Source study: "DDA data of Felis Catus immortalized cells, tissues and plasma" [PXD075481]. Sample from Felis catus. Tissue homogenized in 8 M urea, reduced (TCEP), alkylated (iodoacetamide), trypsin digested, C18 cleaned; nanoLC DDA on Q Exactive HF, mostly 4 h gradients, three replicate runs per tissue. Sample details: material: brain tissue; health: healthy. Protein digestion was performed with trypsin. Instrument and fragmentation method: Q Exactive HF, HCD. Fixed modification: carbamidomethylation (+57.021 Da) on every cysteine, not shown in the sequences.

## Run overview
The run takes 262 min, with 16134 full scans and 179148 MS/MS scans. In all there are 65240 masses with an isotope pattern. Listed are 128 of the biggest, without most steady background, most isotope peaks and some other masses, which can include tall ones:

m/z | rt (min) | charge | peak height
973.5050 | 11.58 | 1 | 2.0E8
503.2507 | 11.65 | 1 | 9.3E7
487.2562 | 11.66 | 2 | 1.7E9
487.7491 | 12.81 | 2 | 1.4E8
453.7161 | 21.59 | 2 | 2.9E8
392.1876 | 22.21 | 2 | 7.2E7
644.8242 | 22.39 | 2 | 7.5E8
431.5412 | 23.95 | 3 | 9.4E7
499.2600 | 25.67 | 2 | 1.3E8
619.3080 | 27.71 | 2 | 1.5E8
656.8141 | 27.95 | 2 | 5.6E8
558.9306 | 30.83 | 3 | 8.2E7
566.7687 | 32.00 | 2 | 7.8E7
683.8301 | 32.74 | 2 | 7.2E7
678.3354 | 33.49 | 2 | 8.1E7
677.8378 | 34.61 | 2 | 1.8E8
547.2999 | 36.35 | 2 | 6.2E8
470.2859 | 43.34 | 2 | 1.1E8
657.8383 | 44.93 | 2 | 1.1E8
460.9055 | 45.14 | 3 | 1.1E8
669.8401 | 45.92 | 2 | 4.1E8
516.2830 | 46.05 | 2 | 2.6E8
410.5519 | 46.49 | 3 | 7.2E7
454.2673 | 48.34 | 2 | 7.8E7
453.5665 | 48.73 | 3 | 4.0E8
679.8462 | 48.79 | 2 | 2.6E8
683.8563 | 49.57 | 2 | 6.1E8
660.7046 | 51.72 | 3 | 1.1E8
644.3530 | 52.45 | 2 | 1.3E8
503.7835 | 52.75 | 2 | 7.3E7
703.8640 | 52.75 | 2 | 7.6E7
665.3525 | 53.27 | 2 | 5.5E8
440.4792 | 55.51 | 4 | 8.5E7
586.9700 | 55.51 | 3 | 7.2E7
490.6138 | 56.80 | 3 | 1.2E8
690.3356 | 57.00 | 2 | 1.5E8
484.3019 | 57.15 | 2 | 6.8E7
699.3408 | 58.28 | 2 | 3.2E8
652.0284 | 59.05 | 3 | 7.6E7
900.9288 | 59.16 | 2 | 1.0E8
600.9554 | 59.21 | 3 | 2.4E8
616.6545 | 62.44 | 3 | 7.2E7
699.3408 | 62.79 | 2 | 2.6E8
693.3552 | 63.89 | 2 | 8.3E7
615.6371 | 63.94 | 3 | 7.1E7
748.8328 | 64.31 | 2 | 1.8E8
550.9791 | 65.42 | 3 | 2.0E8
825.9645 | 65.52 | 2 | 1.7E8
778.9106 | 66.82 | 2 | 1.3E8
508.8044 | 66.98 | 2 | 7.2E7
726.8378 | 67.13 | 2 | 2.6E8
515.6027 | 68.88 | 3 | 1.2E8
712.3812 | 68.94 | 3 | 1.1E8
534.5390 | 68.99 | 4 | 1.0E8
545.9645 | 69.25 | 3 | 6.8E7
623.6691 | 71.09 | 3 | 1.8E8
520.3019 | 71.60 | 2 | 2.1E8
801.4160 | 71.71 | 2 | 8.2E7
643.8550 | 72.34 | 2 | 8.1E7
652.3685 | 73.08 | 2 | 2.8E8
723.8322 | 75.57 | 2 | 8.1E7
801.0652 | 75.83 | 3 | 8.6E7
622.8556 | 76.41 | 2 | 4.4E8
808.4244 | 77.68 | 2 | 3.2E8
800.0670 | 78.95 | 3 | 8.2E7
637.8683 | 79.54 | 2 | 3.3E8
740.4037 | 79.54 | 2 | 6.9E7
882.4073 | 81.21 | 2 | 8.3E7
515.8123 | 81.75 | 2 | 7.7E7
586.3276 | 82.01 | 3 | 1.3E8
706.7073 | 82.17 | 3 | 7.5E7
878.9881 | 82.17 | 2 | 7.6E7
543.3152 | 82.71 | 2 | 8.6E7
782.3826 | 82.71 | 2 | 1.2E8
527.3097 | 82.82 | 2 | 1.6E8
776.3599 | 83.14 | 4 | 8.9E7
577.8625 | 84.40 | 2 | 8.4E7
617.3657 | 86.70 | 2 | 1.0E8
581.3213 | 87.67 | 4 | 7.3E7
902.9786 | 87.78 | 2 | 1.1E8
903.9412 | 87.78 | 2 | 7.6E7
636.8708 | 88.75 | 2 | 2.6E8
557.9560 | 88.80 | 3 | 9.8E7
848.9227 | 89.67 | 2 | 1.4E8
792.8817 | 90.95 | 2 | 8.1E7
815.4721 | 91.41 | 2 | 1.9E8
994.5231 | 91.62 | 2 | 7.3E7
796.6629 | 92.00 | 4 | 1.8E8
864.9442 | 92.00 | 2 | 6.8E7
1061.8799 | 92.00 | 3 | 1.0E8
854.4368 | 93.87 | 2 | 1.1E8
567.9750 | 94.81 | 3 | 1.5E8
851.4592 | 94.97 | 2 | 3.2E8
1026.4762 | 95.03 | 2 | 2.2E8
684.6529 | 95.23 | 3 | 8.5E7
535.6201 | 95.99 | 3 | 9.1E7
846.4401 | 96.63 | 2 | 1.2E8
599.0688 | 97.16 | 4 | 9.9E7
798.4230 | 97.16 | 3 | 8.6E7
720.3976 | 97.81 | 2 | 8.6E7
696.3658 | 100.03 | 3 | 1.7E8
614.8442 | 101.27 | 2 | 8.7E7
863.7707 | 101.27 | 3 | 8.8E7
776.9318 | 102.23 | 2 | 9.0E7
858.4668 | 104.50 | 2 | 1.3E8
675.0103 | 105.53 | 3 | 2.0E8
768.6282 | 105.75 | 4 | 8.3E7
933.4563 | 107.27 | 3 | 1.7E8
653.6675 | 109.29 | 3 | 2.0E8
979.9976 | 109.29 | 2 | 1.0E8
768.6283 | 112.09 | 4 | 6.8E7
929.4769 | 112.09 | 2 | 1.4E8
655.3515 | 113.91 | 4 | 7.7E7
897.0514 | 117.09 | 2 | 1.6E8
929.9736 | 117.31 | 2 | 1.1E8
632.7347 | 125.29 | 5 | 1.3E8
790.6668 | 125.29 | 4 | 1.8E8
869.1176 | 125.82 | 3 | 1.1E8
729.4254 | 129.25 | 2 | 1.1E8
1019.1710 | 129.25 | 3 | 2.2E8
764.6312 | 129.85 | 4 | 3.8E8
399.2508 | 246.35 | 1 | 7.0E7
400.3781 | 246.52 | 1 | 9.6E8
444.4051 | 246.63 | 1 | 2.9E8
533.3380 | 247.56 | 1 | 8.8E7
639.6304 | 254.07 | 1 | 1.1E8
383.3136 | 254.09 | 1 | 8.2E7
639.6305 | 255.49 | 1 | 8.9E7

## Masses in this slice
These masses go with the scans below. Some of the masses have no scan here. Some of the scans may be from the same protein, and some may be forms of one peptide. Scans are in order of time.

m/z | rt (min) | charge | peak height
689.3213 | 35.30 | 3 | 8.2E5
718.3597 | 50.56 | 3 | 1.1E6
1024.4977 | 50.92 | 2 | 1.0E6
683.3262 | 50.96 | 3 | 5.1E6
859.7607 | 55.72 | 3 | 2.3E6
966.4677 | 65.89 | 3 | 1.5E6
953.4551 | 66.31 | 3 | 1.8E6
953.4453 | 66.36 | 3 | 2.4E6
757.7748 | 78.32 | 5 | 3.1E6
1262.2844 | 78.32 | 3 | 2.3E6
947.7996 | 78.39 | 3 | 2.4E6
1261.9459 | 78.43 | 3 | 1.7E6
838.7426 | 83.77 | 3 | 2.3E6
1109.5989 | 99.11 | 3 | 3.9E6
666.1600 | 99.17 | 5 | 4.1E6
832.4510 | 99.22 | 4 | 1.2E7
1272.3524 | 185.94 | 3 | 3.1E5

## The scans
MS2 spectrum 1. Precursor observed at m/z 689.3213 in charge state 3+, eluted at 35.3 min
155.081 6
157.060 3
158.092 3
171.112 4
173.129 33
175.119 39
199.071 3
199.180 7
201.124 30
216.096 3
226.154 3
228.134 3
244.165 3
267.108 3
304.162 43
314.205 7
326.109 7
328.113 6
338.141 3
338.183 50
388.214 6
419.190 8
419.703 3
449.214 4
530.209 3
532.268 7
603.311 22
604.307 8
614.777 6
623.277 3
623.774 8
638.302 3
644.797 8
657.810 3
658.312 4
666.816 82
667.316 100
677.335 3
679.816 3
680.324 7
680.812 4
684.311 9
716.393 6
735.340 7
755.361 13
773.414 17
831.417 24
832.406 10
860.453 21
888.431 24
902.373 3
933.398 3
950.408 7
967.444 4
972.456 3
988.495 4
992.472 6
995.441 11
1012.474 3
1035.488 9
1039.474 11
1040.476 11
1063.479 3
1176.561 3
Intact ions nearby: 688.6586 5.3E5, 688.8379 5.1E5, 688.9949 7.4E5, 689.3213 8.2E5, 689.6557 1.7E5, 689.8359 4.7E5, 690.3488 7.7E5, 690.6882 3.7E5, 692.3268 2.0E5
Plausible peptides:
  KPDDVEAM(ox)SSQSGLALDER with an M+2 precursor | 0.80
  KPDDVEAM(ox)SSQ(deam)SGLALDER with an M+1 precursor | 0.15
Either deamidation, or the instrument picked a heavier isotope.
Protein: Microtubule associated protein 1B (MAP1B, A0ABI7Y8G7)
Peaks accounted for, assuming the first: 158.092 is y1-NH3 | 175.119 is y1 | 226.154 is b2 | 304.162 is y2 | 328.113 is int PDD | 419.190 is y3 | 530.209 is b10-NH3++ | 532.268 is y4 | 603.311 is y5 | 684.311 is b6 | 716.393 is y6 | 755.361 is b7 | 773.414 is y7 | 860.453 is y8 | 988.495 is y9

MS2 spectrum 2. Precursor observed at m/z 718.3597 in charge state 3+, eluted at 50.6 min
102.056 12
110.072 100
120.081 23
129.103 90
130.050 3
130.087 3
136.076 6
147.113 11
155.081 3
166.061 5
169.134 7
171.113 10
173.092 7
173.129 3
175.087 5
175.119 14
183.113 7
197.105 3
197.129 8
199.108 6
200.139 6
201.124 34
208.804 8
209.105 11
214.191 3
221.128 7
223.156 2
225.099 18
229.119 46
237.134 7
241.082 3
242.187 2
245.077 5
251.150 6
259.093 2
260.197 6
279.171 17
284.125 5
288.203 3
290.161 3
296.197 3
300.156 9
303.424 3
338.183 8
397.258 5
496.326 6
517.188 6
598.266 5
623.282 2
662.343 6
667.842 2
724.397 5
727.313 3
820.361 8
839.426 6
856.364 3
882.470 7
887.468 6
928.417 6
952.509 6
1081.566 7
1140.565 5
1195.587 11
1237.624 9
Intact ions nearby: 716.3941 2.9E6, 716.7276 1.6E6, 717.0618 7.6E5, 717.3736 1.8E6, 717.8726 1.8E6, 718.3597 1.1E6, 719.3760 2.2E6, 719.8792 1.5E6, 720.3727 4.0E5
Plausible peptides:
  HSLMEEEESAKAEADVHIK | 0.90
Protein: Microtubule associated protein 1B (MAP1B, A0ABI7Y8G7)
Peaks accounted for: 102.056 is immonium E | 110.072 is immonium H | 129.103 is y1-H2O | 130.087 is y1-NH3 | 147.113 is y1 | 197.105 is a2 | 225.099 is b2 | 242.187 is y2-H2O | 260.197 is y2 | 338.183 is b3 | 397.258 is y3 | 496.326 is y4 | 598.266 is b5 | 727.313 is b6 | 882.470 is y8

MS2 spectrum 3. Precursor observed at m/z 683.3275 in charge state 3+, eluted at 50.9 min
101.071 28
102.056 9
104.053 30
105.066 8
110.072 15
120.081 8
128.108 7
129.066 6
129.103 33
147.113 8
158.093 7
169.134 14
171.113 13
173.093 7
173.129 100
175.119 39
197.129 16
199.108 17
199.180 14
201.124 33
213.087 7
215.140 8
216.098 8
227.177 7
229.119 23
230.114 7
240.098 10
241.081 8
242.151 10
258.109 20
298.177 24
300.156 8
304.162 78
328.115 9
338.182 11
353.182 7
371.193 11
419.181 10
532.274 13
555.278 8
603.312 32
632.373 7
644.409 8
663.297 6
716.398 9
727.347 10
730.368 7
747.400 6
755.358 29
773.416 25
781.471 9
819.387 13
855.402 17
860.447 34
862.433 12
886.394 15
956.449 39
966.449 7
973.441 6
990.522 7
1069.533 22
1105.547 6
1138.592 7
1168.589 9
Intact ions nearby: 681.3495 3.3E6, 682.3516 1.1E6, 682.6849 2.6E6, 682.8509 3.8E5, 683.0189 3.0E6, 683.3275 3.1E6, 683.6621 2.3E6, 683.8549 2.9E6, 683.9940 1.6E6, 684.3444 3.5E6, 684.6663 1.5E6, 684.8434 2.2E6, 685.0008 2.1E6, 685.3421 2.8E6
Plausible peptides:
  KPDDVEAMSSQSGLALDER | 0.99
Protein: Microtubule associated protein 1B (MAP1B, A0ABI7Y8G7)
Peaks accounted for: 101.071 is immonium Q | 102.056 is immonium E | 104.053 is immonium M | 105.066 is b2-NH3++ | 158.093 is y1-NH3 | 175.119 is y1 | 242.151 is int GLA | 300.156 is int VEA | 304.162 is y2 | 328.115 is int PDD | 532.274 is y4 | 555.278 is b5 | 603.312 is y5 | 716.398 is y6 | 755.358 is b7 | 773.416 is y7 | 860.447 is y8 | 886.394 is b8
Probably mixed in: SIQEIQELDKDDESLRK, 3+, precursor 682.69. Ions: 147.113 is y1 | 201.124 is b2 | 632.373 is y5 | 747.400 is y6 | 862.433 is y7 | 990.522 is y8 | 1105.547 is y9

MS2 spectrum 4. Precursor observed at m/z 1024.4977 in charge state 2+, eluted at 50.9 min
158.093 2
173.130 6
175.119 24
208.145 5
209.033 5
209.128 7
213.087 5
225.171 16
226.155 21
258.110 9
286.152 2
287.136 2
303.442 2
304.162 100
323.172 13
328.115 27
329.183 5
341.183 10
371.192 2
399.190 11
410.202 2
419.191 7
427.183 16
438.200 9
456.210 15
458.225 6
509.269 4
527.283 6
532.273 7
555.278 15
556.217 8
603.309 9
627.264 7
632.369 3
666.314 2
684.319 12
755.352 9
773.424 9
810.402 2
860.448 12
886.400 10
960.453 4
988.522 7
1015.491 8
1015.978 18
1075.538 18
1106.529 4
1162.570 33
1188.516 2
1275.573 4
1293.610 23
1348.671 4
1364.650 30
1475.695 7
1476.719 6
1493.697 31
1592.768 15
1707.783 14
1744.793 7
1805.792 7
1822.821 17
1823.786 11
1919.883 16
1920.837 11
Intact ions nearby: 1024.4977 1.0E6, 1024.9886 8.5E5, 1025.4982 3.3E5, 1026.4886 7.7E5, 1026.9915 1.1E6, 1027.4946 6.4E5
Same neutral mass as scan 3, in a different charge state and at about the same time. The peaks in common include scan 3's b7, b8, y1, y2, y4, y5, y7 and y8.
Plausible peptides:
  KPDDVEAMSSQSGLALDER | 0.99
Protein: Microtubule associated protein 1B (MAP1B, A0ABI7Y8G7)
Peaks accounted for: 158.093 is y1-NH3 | 175.119 is y1 | 208.145 is b2-H2O | 209.128 is b2-NH3 | 213.087 is int PD | 226.155 is b2 | 286.152 is y2-H2O | 287.136 is y2-NH3 | 304.162 is y2 | 323.172 is b3-H2O | 328.115 is int PDD | 329.183 is int SGLA | 341.183 is b3 | 419.191 is y3 | 427.183 is int PDDV | 438.200 is b4-H2O | 456.210 is b4 | 527.283 is a5 | 532.273 is y4 | 555.278 is b5 | 603.309 is y5 | 627.264 is int PDDVEA | 666.314 is b6-H2O | 684.319 is b6 | 755.352 is b7 | 773.424 is y7 | 860.448 is y8 | 886.400 is b8 | 960.453 is y18++ | 988.522 is y9 | 1015.491 is p-H2O++ | 1015.978 is p-NH3++ | 1075.538 is y10 | 1162.570 is y11 | 1188.516 is b11 | 1275.573 is b12 | 1293.610 is y12 | 1364.650 is y13 | 1475.695 is y14-H2O | 1493.697 is y14 | 1592.768 is y15 | 1707.783 is y16 | 1744.793 is b17 | 1805.792 is y17-NH3 | 1822.821 is y17 | 1919.883 is y18

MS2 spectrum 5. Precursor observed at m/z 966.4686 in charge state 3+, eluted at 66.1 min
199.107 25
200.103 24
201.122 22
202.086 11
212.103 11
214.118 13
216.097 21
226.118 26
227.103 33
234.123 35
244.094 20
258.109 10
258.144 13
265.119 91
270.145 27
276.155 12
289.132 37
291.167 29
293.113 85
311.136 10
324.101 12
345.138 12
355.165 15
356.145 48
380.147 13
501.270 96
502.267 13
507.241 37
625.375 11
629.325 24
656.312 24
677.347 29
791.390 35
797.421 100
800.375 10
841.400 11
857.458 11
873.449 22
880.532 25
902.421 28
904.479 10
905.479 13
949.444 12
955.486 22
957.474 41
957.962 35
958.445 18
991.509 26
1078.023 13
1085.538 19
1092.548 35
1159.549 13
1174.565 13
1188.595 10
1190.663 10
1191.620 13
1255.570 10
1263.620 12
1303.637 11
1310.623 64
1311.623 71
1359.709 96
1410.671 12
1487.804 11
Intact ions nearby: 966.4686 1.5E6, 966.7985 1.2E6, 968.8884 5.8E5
Plausible peptides:
  YESSLYSQEYCKPAVTSLNGLSEGSK | 0.99
Protein: Microtubule associated protein 1B (MAP1B, A0ABI7Y8G7)
Peaks accounted for: 258.144 is int GLS | 265.119 is a2 | 291.167 is y3 | 293.113 is b2 | 345.138 is int SQE | 380.147 is b3 | 507.241 is y5 | 677.347 is y7 | 791.390 is y8 | 904.479 is y9 | 991.509 is y10 | 1078.023 is y20++ | 1092.548 is y11 | 1159.549 is y21++ | 1191.620 is y12 | 1359.709 is y14 | 1487.804 is y15

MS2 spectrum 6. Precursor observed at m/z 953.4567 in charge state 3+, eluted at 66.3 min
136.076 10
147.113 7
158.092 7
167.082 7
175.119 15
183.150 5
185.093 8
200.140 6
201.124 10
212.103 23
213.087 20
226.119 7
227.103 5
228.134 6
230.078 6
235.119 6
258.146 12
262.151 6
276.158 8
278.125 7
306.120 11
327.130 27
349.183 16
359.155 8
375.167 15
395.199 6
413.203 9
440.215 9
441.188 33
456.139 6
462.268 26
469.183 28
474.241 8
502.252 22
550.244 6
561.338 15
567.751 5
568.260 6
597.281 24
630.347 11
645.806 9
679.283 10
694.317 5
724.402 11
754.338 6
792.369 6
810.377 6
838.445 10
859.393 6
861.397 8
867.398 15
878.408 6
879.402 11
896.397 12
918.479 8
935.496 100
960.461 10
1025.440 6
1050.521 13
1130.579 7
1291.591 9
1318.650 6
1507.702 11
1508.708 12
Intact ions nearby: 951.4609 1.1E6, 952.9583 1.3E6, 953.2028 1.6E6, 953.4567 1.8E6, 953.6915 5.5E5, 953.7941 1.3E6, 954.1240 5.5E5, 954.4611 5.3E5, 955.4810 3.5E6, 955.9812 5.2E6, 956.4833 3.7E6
Plausible peptides:
  QGFPHEISPISDMTSTGLSQDKPEEK | 0.90
Protein: Microtubule associated protein 1B (MAP1B, A0ABI7Y8G7)
Peaks accounted for: 147.113 is y1 | 158.092 is a2 | 258.146 is y2-H2O | 276.158 is y2 | 502.252 is y4 | 550.244 is b5-NH3 | 630.347 is y5 | 645.806 is b12-H2O++ | 679.283 is b6-NH3 | 792.369 is b7-NH3 | 879.402 is b8-NH3 | 960.461 is y8 | 1130.579 is y10 | 1291.591 is b12-NH3 | 1318.650 is y12

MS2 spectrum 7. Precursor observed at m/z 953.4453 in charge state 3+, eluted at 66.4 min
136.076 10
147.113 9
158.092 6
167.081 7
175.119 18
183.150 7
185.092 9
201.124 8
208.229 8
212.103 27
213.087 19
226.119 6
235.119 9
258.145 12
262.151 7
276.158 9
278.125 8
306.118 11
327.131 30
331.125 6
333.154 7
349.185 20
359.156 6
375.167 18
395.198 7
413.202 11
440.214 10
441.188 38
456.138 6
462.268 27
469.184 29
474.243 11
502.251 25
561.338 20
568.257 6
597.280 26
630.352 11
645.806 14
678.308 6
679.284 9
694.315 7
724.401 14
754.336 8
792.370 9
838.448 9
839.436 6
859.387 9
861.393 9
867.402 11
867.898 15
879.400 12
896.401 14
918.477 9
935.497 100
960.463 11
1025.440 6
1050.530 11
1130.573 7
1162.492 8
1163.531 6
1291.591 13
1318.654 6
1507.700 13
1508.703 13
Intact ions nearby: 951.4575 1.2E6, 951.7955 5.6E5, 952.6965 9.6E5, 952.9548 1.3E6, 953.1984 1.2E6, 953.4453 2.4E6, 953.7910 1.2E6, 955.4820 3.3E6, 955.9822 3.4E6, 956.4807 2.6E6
Same precursor as scan 6 and at about the same time. Recurring here: that scan's y1, y2, y4, y5, y8, y10 and y12.
Plausible peptides:
  QGFPHEISPISDMTSTGLSQDKPEEK | 0.90
Protein: Microtubule associated protein 1B (MAP1B, A0ABI7Y8G7)
Peaks accounted for: 147.113 is y1 | 158.092 is a2 | 258.145 is y2-H2O | 276.158 is y2 | 331.125 is int SQD | 333.154 is b3 | 413.202 is int PISD | 502.251 is y4 | 630.352 is y5 | 645.806 is b12-H2O++ | 678.308 is b6-H2O | 679.284 is b6-NH3 | 792.370 is b7-NH3 | 867.898 is y16-H2O++ | 879.400 is b8-NH3 | 960.463 is y8 | 1130.573 is y10 | 1291.591 is b12-NH3 | 1318.654 is y12

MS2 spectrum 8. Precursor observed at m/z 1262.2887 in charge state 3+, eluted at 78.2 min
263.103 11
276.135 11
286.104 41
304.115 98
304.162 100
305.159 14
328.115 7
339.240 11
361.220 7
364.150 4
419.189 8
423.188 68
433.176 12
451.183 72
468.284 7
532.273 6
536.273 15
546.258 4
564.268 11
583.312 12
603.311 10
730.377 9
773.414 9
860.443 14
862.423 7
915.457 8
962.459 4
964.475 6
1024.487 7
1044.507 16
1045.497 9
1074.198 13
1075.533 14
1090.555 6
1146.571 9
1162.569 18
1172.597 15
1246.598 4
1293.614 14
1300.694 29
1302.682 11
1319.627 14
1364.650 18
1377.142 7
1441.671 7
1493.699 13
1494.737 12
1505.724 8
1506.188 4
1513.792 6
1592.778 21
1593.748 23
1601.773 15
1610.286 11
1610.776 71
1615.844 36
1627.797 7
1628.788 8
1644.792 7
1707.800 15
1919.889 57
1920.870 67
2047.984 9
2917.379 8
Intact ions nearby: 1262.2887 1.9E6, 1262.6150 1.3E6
Plausible peptides:
  STDFIPIKEDFGQ(deam)EKKPDDVEAMSSQSGLALDER with an M+1 precursor | 0.90
Protein: Microtubule associated protein 1B (MAP1B, A0ABI7Y8G7)
Peaks accounted for: 263.103 is int DF | 286.104 is b3-H2O | 304.115 is b3 | 304.162 is y2 | 328.115 is int PDD | 339.240 is int PIK | 364.150 is int TDF | 419.189 is y3 | 423.188 is a4 | 433.176 is b4-H2O | 451.183 is b4 | 468.284 is int PIKE | 532.273 is y4 | 536.273 is a5 | 546.258 is b5-H2O | 564.268 is b5 | 583.312 is int PIKED | 603.311 is y5 | 730.377 is int PIKEDF | 773.414 is y7 | 860.443 is y8 | 1024.487 is y19++ | 1075.533 is y10 | 1146.571 is b10 | 1162.569 is y11 | 1293.614 is b11 | 1319.627 is y24++ | 1364.650 is y13 | 1377.142 is y25++ | 1441.671 is y26++ | 1493.699 is y14 | 1505.724 is y27++ | 1506.188 is b27++ | 1592.778 is y15 | 1601.773 is y29-H2O++ | 1610.776 is y29++ | 1707.800 is y16 | 1919.889 is y18 | 2047.984 is y19

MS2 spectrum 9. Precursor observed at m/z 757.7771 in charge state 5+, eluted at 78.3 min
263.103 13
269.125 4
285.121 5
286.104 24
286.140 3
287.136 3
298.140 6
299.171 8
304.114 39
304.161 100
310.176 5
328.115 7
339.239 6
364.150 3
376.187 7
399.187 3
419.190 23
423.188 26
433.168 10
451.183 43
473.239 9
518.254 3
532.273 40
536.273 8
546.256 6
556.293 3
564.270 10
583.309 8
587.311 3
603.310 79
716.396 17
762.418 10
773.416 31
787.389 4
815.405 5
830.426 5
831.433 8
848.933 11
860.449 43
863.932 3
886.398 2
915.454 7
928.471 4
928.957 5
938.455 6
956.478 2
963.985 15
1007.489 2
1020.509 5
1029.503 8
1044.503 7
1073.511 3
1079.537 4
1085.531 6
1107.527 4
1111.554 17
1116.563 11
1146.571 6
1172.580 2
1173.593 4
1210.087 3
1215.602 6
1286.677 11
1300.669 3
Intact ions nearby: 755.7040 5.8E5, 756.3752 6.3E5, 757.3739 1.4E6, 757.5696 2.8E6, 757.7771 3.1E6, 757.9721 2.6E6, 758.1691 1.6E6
Plausible peptides:
  STDFIPIKEDFGQEKKPDDVEAMSSQSGLALDER with an M+2 precursor | 0.85
Protein: Microtubule associated protein 1B (MAP1B, A0ABI7Y8G7)
Peaks accounted for: 263.103 is int DF | 286.104 is b3-H2O | 287.136 is y2-NH3 | 304.114 is b3 | 304.161 is y2 | 328.115 is int PDD | 339.239 is int PIK | 364.150 is int TDF | 376.187 is int DFI | 419.190 is y3 | 423.188 is a4 | 433.168 is b4-H2O | 451.183 is b4 | 473.239 is int DFIP | 532.273 is y4 | 536.273 is a5 | 546.256 is b5-H2O | 564.270 is b5 | 583.309 is int PIKED | 603.310 is y5 | 716.396 is y6 | 773.416 is y7 | 860.449 is y8 | 1079.537 is y20-H2O++ | 1111.554 is y30+++ | 1146.571 is b10 | 1210.087 is b21++

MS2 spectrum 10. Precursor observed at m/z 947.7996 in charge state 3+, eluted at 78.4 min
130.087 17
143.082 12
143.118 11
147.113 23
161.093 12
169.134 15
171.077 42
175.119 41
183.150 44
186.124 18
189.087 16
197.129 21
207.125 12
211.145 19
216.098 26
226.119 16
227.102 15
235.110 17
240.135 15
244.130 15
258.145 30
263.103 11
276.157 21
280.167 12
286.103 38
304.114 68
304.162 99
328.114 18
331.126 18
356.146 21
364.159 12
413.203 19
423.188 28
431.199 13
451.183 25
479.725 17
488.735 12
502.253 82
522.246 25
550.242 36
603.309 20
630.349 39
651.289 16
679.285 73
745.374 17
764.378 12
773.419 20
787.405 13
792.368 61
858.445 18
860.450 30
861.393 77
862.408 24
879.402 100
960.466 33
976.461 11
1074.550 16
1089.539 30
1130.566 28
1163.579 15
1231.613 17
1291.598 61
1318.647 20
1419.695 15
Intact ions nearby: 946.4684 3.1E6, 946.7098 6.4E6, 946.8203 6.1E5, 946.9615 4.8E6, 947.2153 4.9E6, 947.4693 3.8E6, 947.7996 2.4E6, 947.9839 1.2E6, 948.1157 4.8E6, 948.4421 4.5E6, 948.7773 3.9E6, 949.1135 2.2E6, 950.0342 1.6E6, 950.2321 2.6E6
Against scan 7, the neutral mass is about 16.94 Da lighter. Shared peaks include that scan's y1, y2, y4, y5, y8, y10 and y12.
Plausible peptides:
  (pyro)-QGFPHEISPISDMTSTGLSQDKPEEK | 0.90
Protein: Microtubule associated protein 1B (MAP1B, A0ABI7Y8G7)
Peaks accounted for: 130.087 is y1-NH3 | 147.113 is y1 | 161.093 is int TS-CO | 171.077 is int TS-H2O | 183.150 is int PI-CO | 189.087 is int TS | 211.145 is int PI | 216.098 is int SQ | 227.102 is int PE | 244.130 is int DK | 258.145 is y2-H2O | 276.157 is y2 | 331.126 is int SQD | 356.146 is int PEE | 364.159 is int PHE | 413.203 is int PISD | 431.199 is b8-H2O++ | 479.725 is b9-H2O++ | 488.735 is b9++ | 502.253 is y4 | 522.246 is a5 | 550.242 is b5 | 630.349 is y5 | 651.289 is a6 | 679.285 is b6 | 745.374 is y6 | 764.378 is a7 | 792.368 is b7 | 861.393 is b8-H2O | 879.402 is b8 | 960.466 is y8 | 976.461 is b9 | 1089.539 is b10 | 1130.566 is y10 | 1231.613 is y11 | 1291.598 is b12 | 1318.647 is y12 | 1419.695 is y13

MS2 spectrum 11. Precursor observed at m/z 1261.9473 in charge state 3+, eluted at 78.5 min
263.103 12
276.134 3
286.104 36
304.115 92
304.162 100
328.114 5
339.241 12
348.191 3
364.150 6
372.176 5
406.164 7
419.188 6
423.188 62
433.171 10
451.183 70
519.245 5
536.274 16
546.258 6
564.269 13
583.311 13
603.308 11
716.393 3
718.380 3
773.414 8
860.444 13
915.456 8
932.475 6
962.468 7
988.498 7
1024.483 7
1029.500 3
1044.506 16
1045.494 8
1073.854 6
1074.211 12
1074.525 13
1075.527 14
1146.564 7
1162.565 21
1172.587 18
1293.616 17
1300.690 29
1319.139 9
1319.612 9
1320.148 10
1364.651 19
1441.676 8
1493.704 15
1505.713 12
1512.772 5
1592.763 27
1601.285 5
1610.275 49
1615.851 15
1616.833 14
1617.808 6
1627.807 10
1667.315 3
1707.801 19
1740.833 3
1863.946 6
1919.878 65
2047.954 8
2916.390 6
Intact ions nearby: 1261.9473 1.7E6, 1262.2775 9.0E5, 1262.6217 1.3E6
Plausible peptides:
  STDFIPIKEDFGQEKKPDDVEAMSSQSGLALDER with an M+1 precursor | 0.98
Protein: Microtubule associated protein 1B (MAP1B, A0ABI7Y8G7)
Peaks accounted for: 263.103 is int DF | 286.104 is b3-H2O | 304.115 is b3 | 304.162 is y2 | 328.114 is int PDD | 339.241 is int PIK | 364.150 is int TDF | 419.188 is y3 | 423.188 is a4 | 433.171 is b4-H2O | 451.183 is b4 | 536.274 is a5 | 546.258 is b5-H2O | 564.269 is b5 | 583.311 is int PIKED | 603.308 is y5 | 716.393 is y6 | 773.414 is y7 | 860.444 is y8 | 932.475 is b16++ | 988.498 is y9 | 1024.483 is y19++ | 1029.500 is b18-H2O++ | 1075.527 is y10 | 1146.564 is b10 | 1162.565 is y11 | 1293.616 is b11 | 1319.139 is y24++ | 1364.651 is y13 | 1493.704 is y14 | 1505.713 is b27++ | 1592.763 is y15 | 1601.285 is y29-H2O++ | 1610.275 is y29++ | 1707.801 is y16 | 1863.946 is b16 | 1919.878 is y18 | 2047.954 is y19

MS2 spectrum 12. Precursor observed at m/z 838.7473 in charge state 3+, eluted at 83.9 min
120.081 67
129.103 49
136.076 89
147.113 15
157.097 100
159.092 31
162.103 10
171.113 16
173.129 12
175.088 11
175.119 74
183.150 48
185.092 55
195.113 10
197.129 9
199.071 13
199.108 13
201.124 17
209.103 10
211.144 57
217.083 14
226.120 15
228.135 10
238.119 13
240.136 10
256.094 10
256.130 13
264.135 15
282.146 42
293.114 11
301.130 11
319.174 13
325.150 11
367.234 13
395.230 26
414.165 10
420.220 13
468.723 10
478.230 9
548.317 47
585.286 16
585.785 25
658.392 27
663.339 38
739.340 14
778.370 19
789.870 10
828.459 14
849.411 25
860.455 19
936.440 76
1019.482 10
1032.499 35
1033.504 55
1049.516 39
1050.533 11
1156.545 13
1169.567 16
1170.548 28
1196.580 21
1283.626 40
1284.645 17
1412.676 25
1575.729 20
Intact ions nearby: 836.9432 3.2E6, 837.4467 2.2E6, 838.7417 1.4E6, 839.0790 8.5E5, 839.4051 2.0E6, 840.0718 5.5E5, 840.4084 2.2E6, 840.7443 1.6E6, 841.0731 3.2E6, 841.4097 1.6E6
Plausible peptides:
  SPPLIGSESAYESFLSADDKTSGR | 0.99
Protein: Microtubule associated protein 1B (MAP1B, A0ABI7Y8G7)
Peaks accounted for: 120.081 is immonium F | 136.076 is immonium Y | 157.097 is a2 | 171.113 is int IG | 173.129 is int LS-CO | 175.119 is y1 | 183.150 is int PL-CO | 185.092 is b2 | 195.113 is int PP | 199.071 is int SE-H2O | 201.124 is int LS | 211.144 is int PL | 217.083 is int SE | 264.135 is b3-H2O | 282.146 is b3 | 293.114 is int YE | 319.174 is y3 | 367.234 is a4 | 395.230 is b4 | 420.220 is y4 | 468.723 is y9++ | 548.317 is y5 | 663.339 is y6 | 778.370 is y7 | 849.411 is y8 | 936.440 is y9 | 1032.499 is y10-NH3 | 1049.516 is y10 | 1156.545 is y22-H2O++ | 1170.548 is b23++ | 1196.580 is y11 | 1283.626 is y12 | 1412.676 is y13 | 1575.729 is y14

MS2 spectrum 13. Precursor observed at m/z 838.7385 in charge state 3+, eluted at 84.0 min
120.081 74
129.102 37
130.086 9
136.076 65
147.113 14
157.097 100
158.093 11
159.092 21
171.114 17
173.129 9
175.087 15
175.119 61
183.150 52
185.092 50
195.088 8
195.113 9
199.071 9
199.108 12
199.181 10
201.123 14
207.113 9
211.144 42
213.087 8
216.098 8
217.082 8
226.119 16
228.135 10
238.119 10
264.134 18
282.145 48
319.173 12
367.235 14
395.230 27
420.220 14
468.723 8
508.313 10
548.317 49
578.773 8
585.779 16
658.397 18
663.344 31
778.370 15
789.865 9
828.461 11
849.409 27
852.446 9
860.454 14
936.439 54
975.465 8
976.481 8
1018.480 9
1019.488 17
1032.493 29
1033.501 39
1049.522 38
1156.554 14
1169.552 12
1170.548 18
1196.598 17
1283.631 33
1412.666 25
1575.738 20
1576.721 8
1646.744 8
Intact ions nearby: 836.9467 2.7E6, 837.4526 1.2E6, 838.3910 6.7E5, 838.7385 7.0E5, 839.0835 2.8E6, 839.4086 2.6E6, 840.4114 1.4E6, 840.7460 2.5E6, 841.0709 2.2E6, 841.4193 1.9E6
The same precursor as scan 12 and at about the same time. Shared peaks include that scan's y8, y9, y9++, y10, y11, y12, y13 and y14.
Plausible peptides:
  SPPLIGSESAYESFLSADDKTSGR | 0.99
Protein: Microtubule associated protein 1B (MAP1B, A0ABI7Y8G7)
Peaks accounted for: 120.081 is immonium F | 136.076 is immonium Y | 157.097 is a2 | 158.093 is y1-NH3 | 171.114 is int IG | 173.129 is int LS-CO | 175.119 is y1 | 183.150 is int PL-CO | 185.092 is b2 | 195.113 is int PP | 199.071 is int SE-H2O | 201.123 is int LS | 211.144 is int PL | 217.082 is int SE | 264.134 is b3-H2O | 282.145 is b3 | 319.173 is y3 | 367.235 is a4 | 395.230 is b4 | 420.220 is y4 | 468.723 is y9++ | 508.313 is b5 | 548.317 is y5 | 663.344 is y6 | 778.370 is y7 | 849.409 is y8 | 936.439 is y9 | 1032.493 is y10-NH3 | 1049.522 is y10 | 1156.554 is y22-H2O++ | 1170.548 is b23++ | 1196.598 is y11 | 1283.631 is y12 | 1412.666 is y13 | 1575.738 is y14

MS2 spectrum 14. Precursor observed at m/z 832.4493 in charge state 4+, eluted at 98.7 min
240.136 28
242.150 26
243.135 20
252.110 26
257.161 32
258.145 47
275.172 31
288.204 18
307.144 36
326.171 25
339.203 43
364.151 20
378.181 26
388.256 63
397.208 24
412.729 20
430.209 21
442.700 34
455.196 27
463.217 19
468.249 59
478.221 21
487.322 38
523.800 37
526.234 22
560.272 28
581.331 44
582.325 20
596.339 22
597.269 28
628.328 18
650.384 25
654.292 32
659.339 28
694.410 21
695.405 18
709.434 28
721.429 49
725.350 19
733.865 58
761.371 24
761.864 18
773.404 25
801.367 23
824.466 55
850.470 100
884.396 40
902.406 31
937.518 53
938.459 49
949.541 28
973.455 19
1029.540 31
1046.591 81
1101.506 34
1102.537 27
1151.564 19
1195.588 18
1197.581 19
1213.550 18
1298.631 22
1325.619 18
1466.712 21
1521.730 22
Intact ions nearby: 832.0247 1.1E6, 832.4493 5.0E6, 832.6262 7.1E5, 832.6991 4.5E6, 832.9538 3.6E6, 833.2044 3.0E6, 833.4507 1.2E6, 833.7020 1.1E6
Plausible peptides:
  DIKPQLELIEDEEKLKETEPVEAYVLQK | 0.90
Protein: Microtubule associated protein 1B (MAP1B, A0ABI7Y8G7)
Peaks accounted for: 257.161 is y2-H2O | 258.145 is y2-NH3 | 275.172 is y2 | 326.171 is int EPV | 339.203 is b3-H2O | 364.151 is int EAY | 388.256 is y3 | 397.208 is int PVEA | 412.729 is b7++ | 463.217 is int VEAY | 468.249 is int PQLE | 487.322 is y4 | 523.800 is y9++ | 560.272 is int PVEAY | 581.331 is b10-H2O++ | 582.325 is b5 | 650.384 is y5 | 659.339 is int PVEAYV | 694.410 is int PQLELI | 695.405 is b6 | 721.429 is y6 | 824.466 is b7 | 850.470 is y7 | 937.518 is b8 | 949.541 is y8 | 1046.591 is y9

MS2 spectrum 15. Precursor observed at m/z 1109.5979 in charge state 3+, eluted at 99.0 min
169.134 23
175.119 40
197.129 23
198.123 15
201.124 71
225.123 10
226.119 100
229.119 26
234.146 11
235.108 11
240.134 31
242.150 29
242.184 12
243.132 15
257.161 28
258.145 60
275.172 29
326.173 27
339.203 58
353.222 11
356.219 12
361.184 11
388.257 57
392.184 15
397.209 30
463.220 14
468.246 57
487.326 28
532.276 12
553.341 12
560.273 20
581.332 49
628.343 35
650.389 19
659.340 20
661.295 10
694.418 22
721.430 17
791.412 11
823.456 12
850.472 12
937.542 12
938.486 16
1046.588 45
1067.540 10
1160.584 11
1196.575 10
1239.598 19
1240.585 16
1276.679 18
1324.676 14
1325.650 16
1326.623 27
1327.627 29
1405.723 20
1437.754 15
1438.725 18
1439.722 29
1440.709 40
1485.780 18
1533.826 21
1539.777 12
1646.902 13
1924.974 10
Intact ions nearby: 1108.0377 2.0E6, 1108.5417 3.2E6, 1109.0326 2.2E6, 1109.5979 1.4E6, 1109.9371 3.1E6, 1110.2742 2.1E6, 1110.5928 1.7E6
Same neutral mass as scan 14, at another charge and at about the same time. The peaks in common include that scan's y2, y3, y4, y5, y6, y7 and y9.
Plausible peptides:
  DIKPQLELIEDEEKLKETEPVEAYVLQK | 0.99
Protein: Microtubule associated protein 1B (MAP1B, A0ABI7Y8G7)
Peaks accounted for: 201.124 is a2 | 229.119 is b2 | 257.161 is y2-H2O | 258.145 is y2-NH3 | 275.172 is y2 | 326.173 is int EPV | 339.203 is b3-H2O | 356.219 is int LEL | 388.257 is y3 | 397.209 is int PVEA | 468.246 is int PQLE | 487.326 is y4 | 560.273 is int PVEAY | 581.332 is b10-H2O++ | 650.389 is y5 | 659.340 is int PVEAYV | 694.418 is int PQLELI | 721.430 is y6 | 850.472 is y7 | 937.542 is b8 | 1046.588 is y9 | 1276.679 is y11 | 1405.723 is y12 | 1485.780 is y25++ | 1533.826 is y13 | 1646.902 is y14
Probably mixed in: DLYANTVLSGGTTMYPGIADR, 2+, precursor 1108.04. Ions: 175.119 is y1 | 361.184 is y3 | 392.184 is b3 | 463.220 is b4 | 628.343 is y6

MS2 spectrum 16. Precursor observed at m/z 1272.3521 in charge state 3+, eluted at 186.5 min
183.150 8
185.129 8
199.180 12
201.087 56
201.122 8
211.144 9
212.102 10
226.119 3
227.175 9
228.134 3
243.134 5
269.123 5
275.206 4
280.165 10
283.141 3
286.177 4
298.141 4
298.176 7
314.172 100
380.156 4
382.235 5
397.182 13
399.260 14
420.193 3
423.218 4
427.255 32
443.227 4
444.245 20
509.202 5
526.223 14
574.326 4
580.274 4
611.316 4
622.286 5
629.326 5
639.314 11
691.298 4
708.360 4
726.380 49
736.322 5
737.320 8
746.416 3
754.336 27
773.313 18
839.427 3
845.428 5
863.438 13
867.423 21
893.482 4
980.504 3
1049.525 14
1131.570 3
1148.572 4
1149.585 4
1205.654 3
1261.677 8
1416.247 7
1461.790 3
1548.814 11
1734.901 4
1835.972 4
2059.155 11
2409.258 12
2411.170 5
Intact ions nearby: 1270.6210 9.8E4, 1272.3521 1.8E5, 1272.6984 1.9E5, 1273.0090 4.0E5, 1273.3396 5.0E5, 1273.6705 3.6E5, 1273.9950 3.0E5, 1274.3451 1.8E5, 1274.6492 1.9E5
Plausible peptides:
  AELILPNGQEIDIPISYLTSVSSLIVWHPANPAEK | 0.90
Protein: Microtubule associated protein 1B (MAP1B, A0ABI7Y8G7)
Peaks accounted for: 183.150 is int LP-CO | 199.180 is int LI-CO | 201.087 is b2 | 201.122 is int IS | 211.144 is int LP | 212.102 is int PN | 227.175 is int LI | 243.134 is int EL | 269.123 is int PNG | 280.165 is int PIS-H2O | 283.141 is int PAN | 286.177 is a3 | 298.141 is int PAE | 298.176 is int PIS | 314.172 is b3 | 397.182 is int PNGQ | 399.260 is a4 | 423.218 is y8-H2O++ | 427.255 is b4 | 444.245 is y4 | 526.223 is int PNGQE | 574.326 is int PISYL | 580.274 is int PANPAE | 611.316 is y6-H2O | 629.326 is y6 | 639.314 is int PNGQEI | 708.360 is y7-H2O | 726.380 is y7 | 845.428 is y8-H2O | 863.438 is y8 | 1049.525 is y9 | 1131.570 is y10-NH3 | 1148.572 is y10 | 1149.585 is y10 isotope | 1205.654 is y33+++ | 1261.677 is y11 | 1461.790 is y13 | 1548.814 is y14 | 1734.901 is y16 | 1835.972 is y17 | 2409.258 is y22

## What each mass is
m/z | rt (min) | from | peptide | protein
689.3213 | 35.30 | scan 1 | KPDDVEAM(ox)SSQSGLALDER with an M+2 precursor (uncertain) | MAP1B
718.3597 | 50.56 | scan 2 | HSLMEEEESAKAEADVHIK | MAP1B
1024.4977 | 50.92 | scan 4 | KPDDVEAMSSQSGLALDER | MAP1B
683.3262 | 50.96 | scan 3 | KPDDVEAMSSQSGLALDER | MAP1B
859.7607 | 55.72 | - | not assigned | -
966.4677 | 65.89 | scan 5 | YESSLYSQEYCKPAVTSLNGLSEGSK | MAP1B
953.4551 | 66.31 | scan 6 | QGFPHEISPISDMTSTGLSQDKPEEK | MAP1B
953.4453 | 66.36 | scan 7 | QGFPHEISPISDMTSTGLSQDKPEEK | MAP1B
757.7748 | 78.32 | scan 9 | STDFIPIKEDFGQEKKPDDVEAMSSQSGLALDER with an M+2 precursor | MAP1B
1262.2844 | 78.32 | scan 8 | STDFIPIKEDFGQ(deam)EKKPDDVEAMSSQSGLALDER with an M+1 precursor | MAP1B
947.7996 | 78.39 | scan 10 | (pyro)-QGFPHEISPISDMTSTGLSQDKPEEK | MAP1B
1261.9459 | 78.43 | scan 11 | STDFIPIKEDFGQEKKPDDVEAMSSQSGLALDER with an M+1 precursor | MAP1B
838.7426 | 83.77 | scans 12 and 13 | SPPLIGSESAYESFLSADDKTSGR | MAP1B
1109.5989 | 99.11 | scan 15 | DIKPQLELIEDEEKLKETEPVEAYVLQK | MAP1B
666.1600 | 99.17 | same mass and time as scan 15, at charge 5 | DIKPQLELIEDEEKLKETEPVEAYVLQK | MAP1B
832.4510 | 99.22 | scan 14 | DIKPQLELIEDEEKLKETEPVEAYVLQK | MAP1B
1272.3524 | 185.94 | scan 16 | AELILPNGQEIDIPISYLTSVSSLIVWHPANPAEK | MAP1B

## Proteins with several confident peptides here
- Scans 1, 2, 3, 4, 5, 6, 7, 8, 9, 10, 11, 12, 13, 14, 15 and 16: 8 peptides of Microtubule associated protein 1B (MAP1B, A0ABI7Y8G7). These scans cover residues 449-483, 853-880, 969-987, 1165-1190, 1402-1425 and 1438-1497 of its 2471 residues.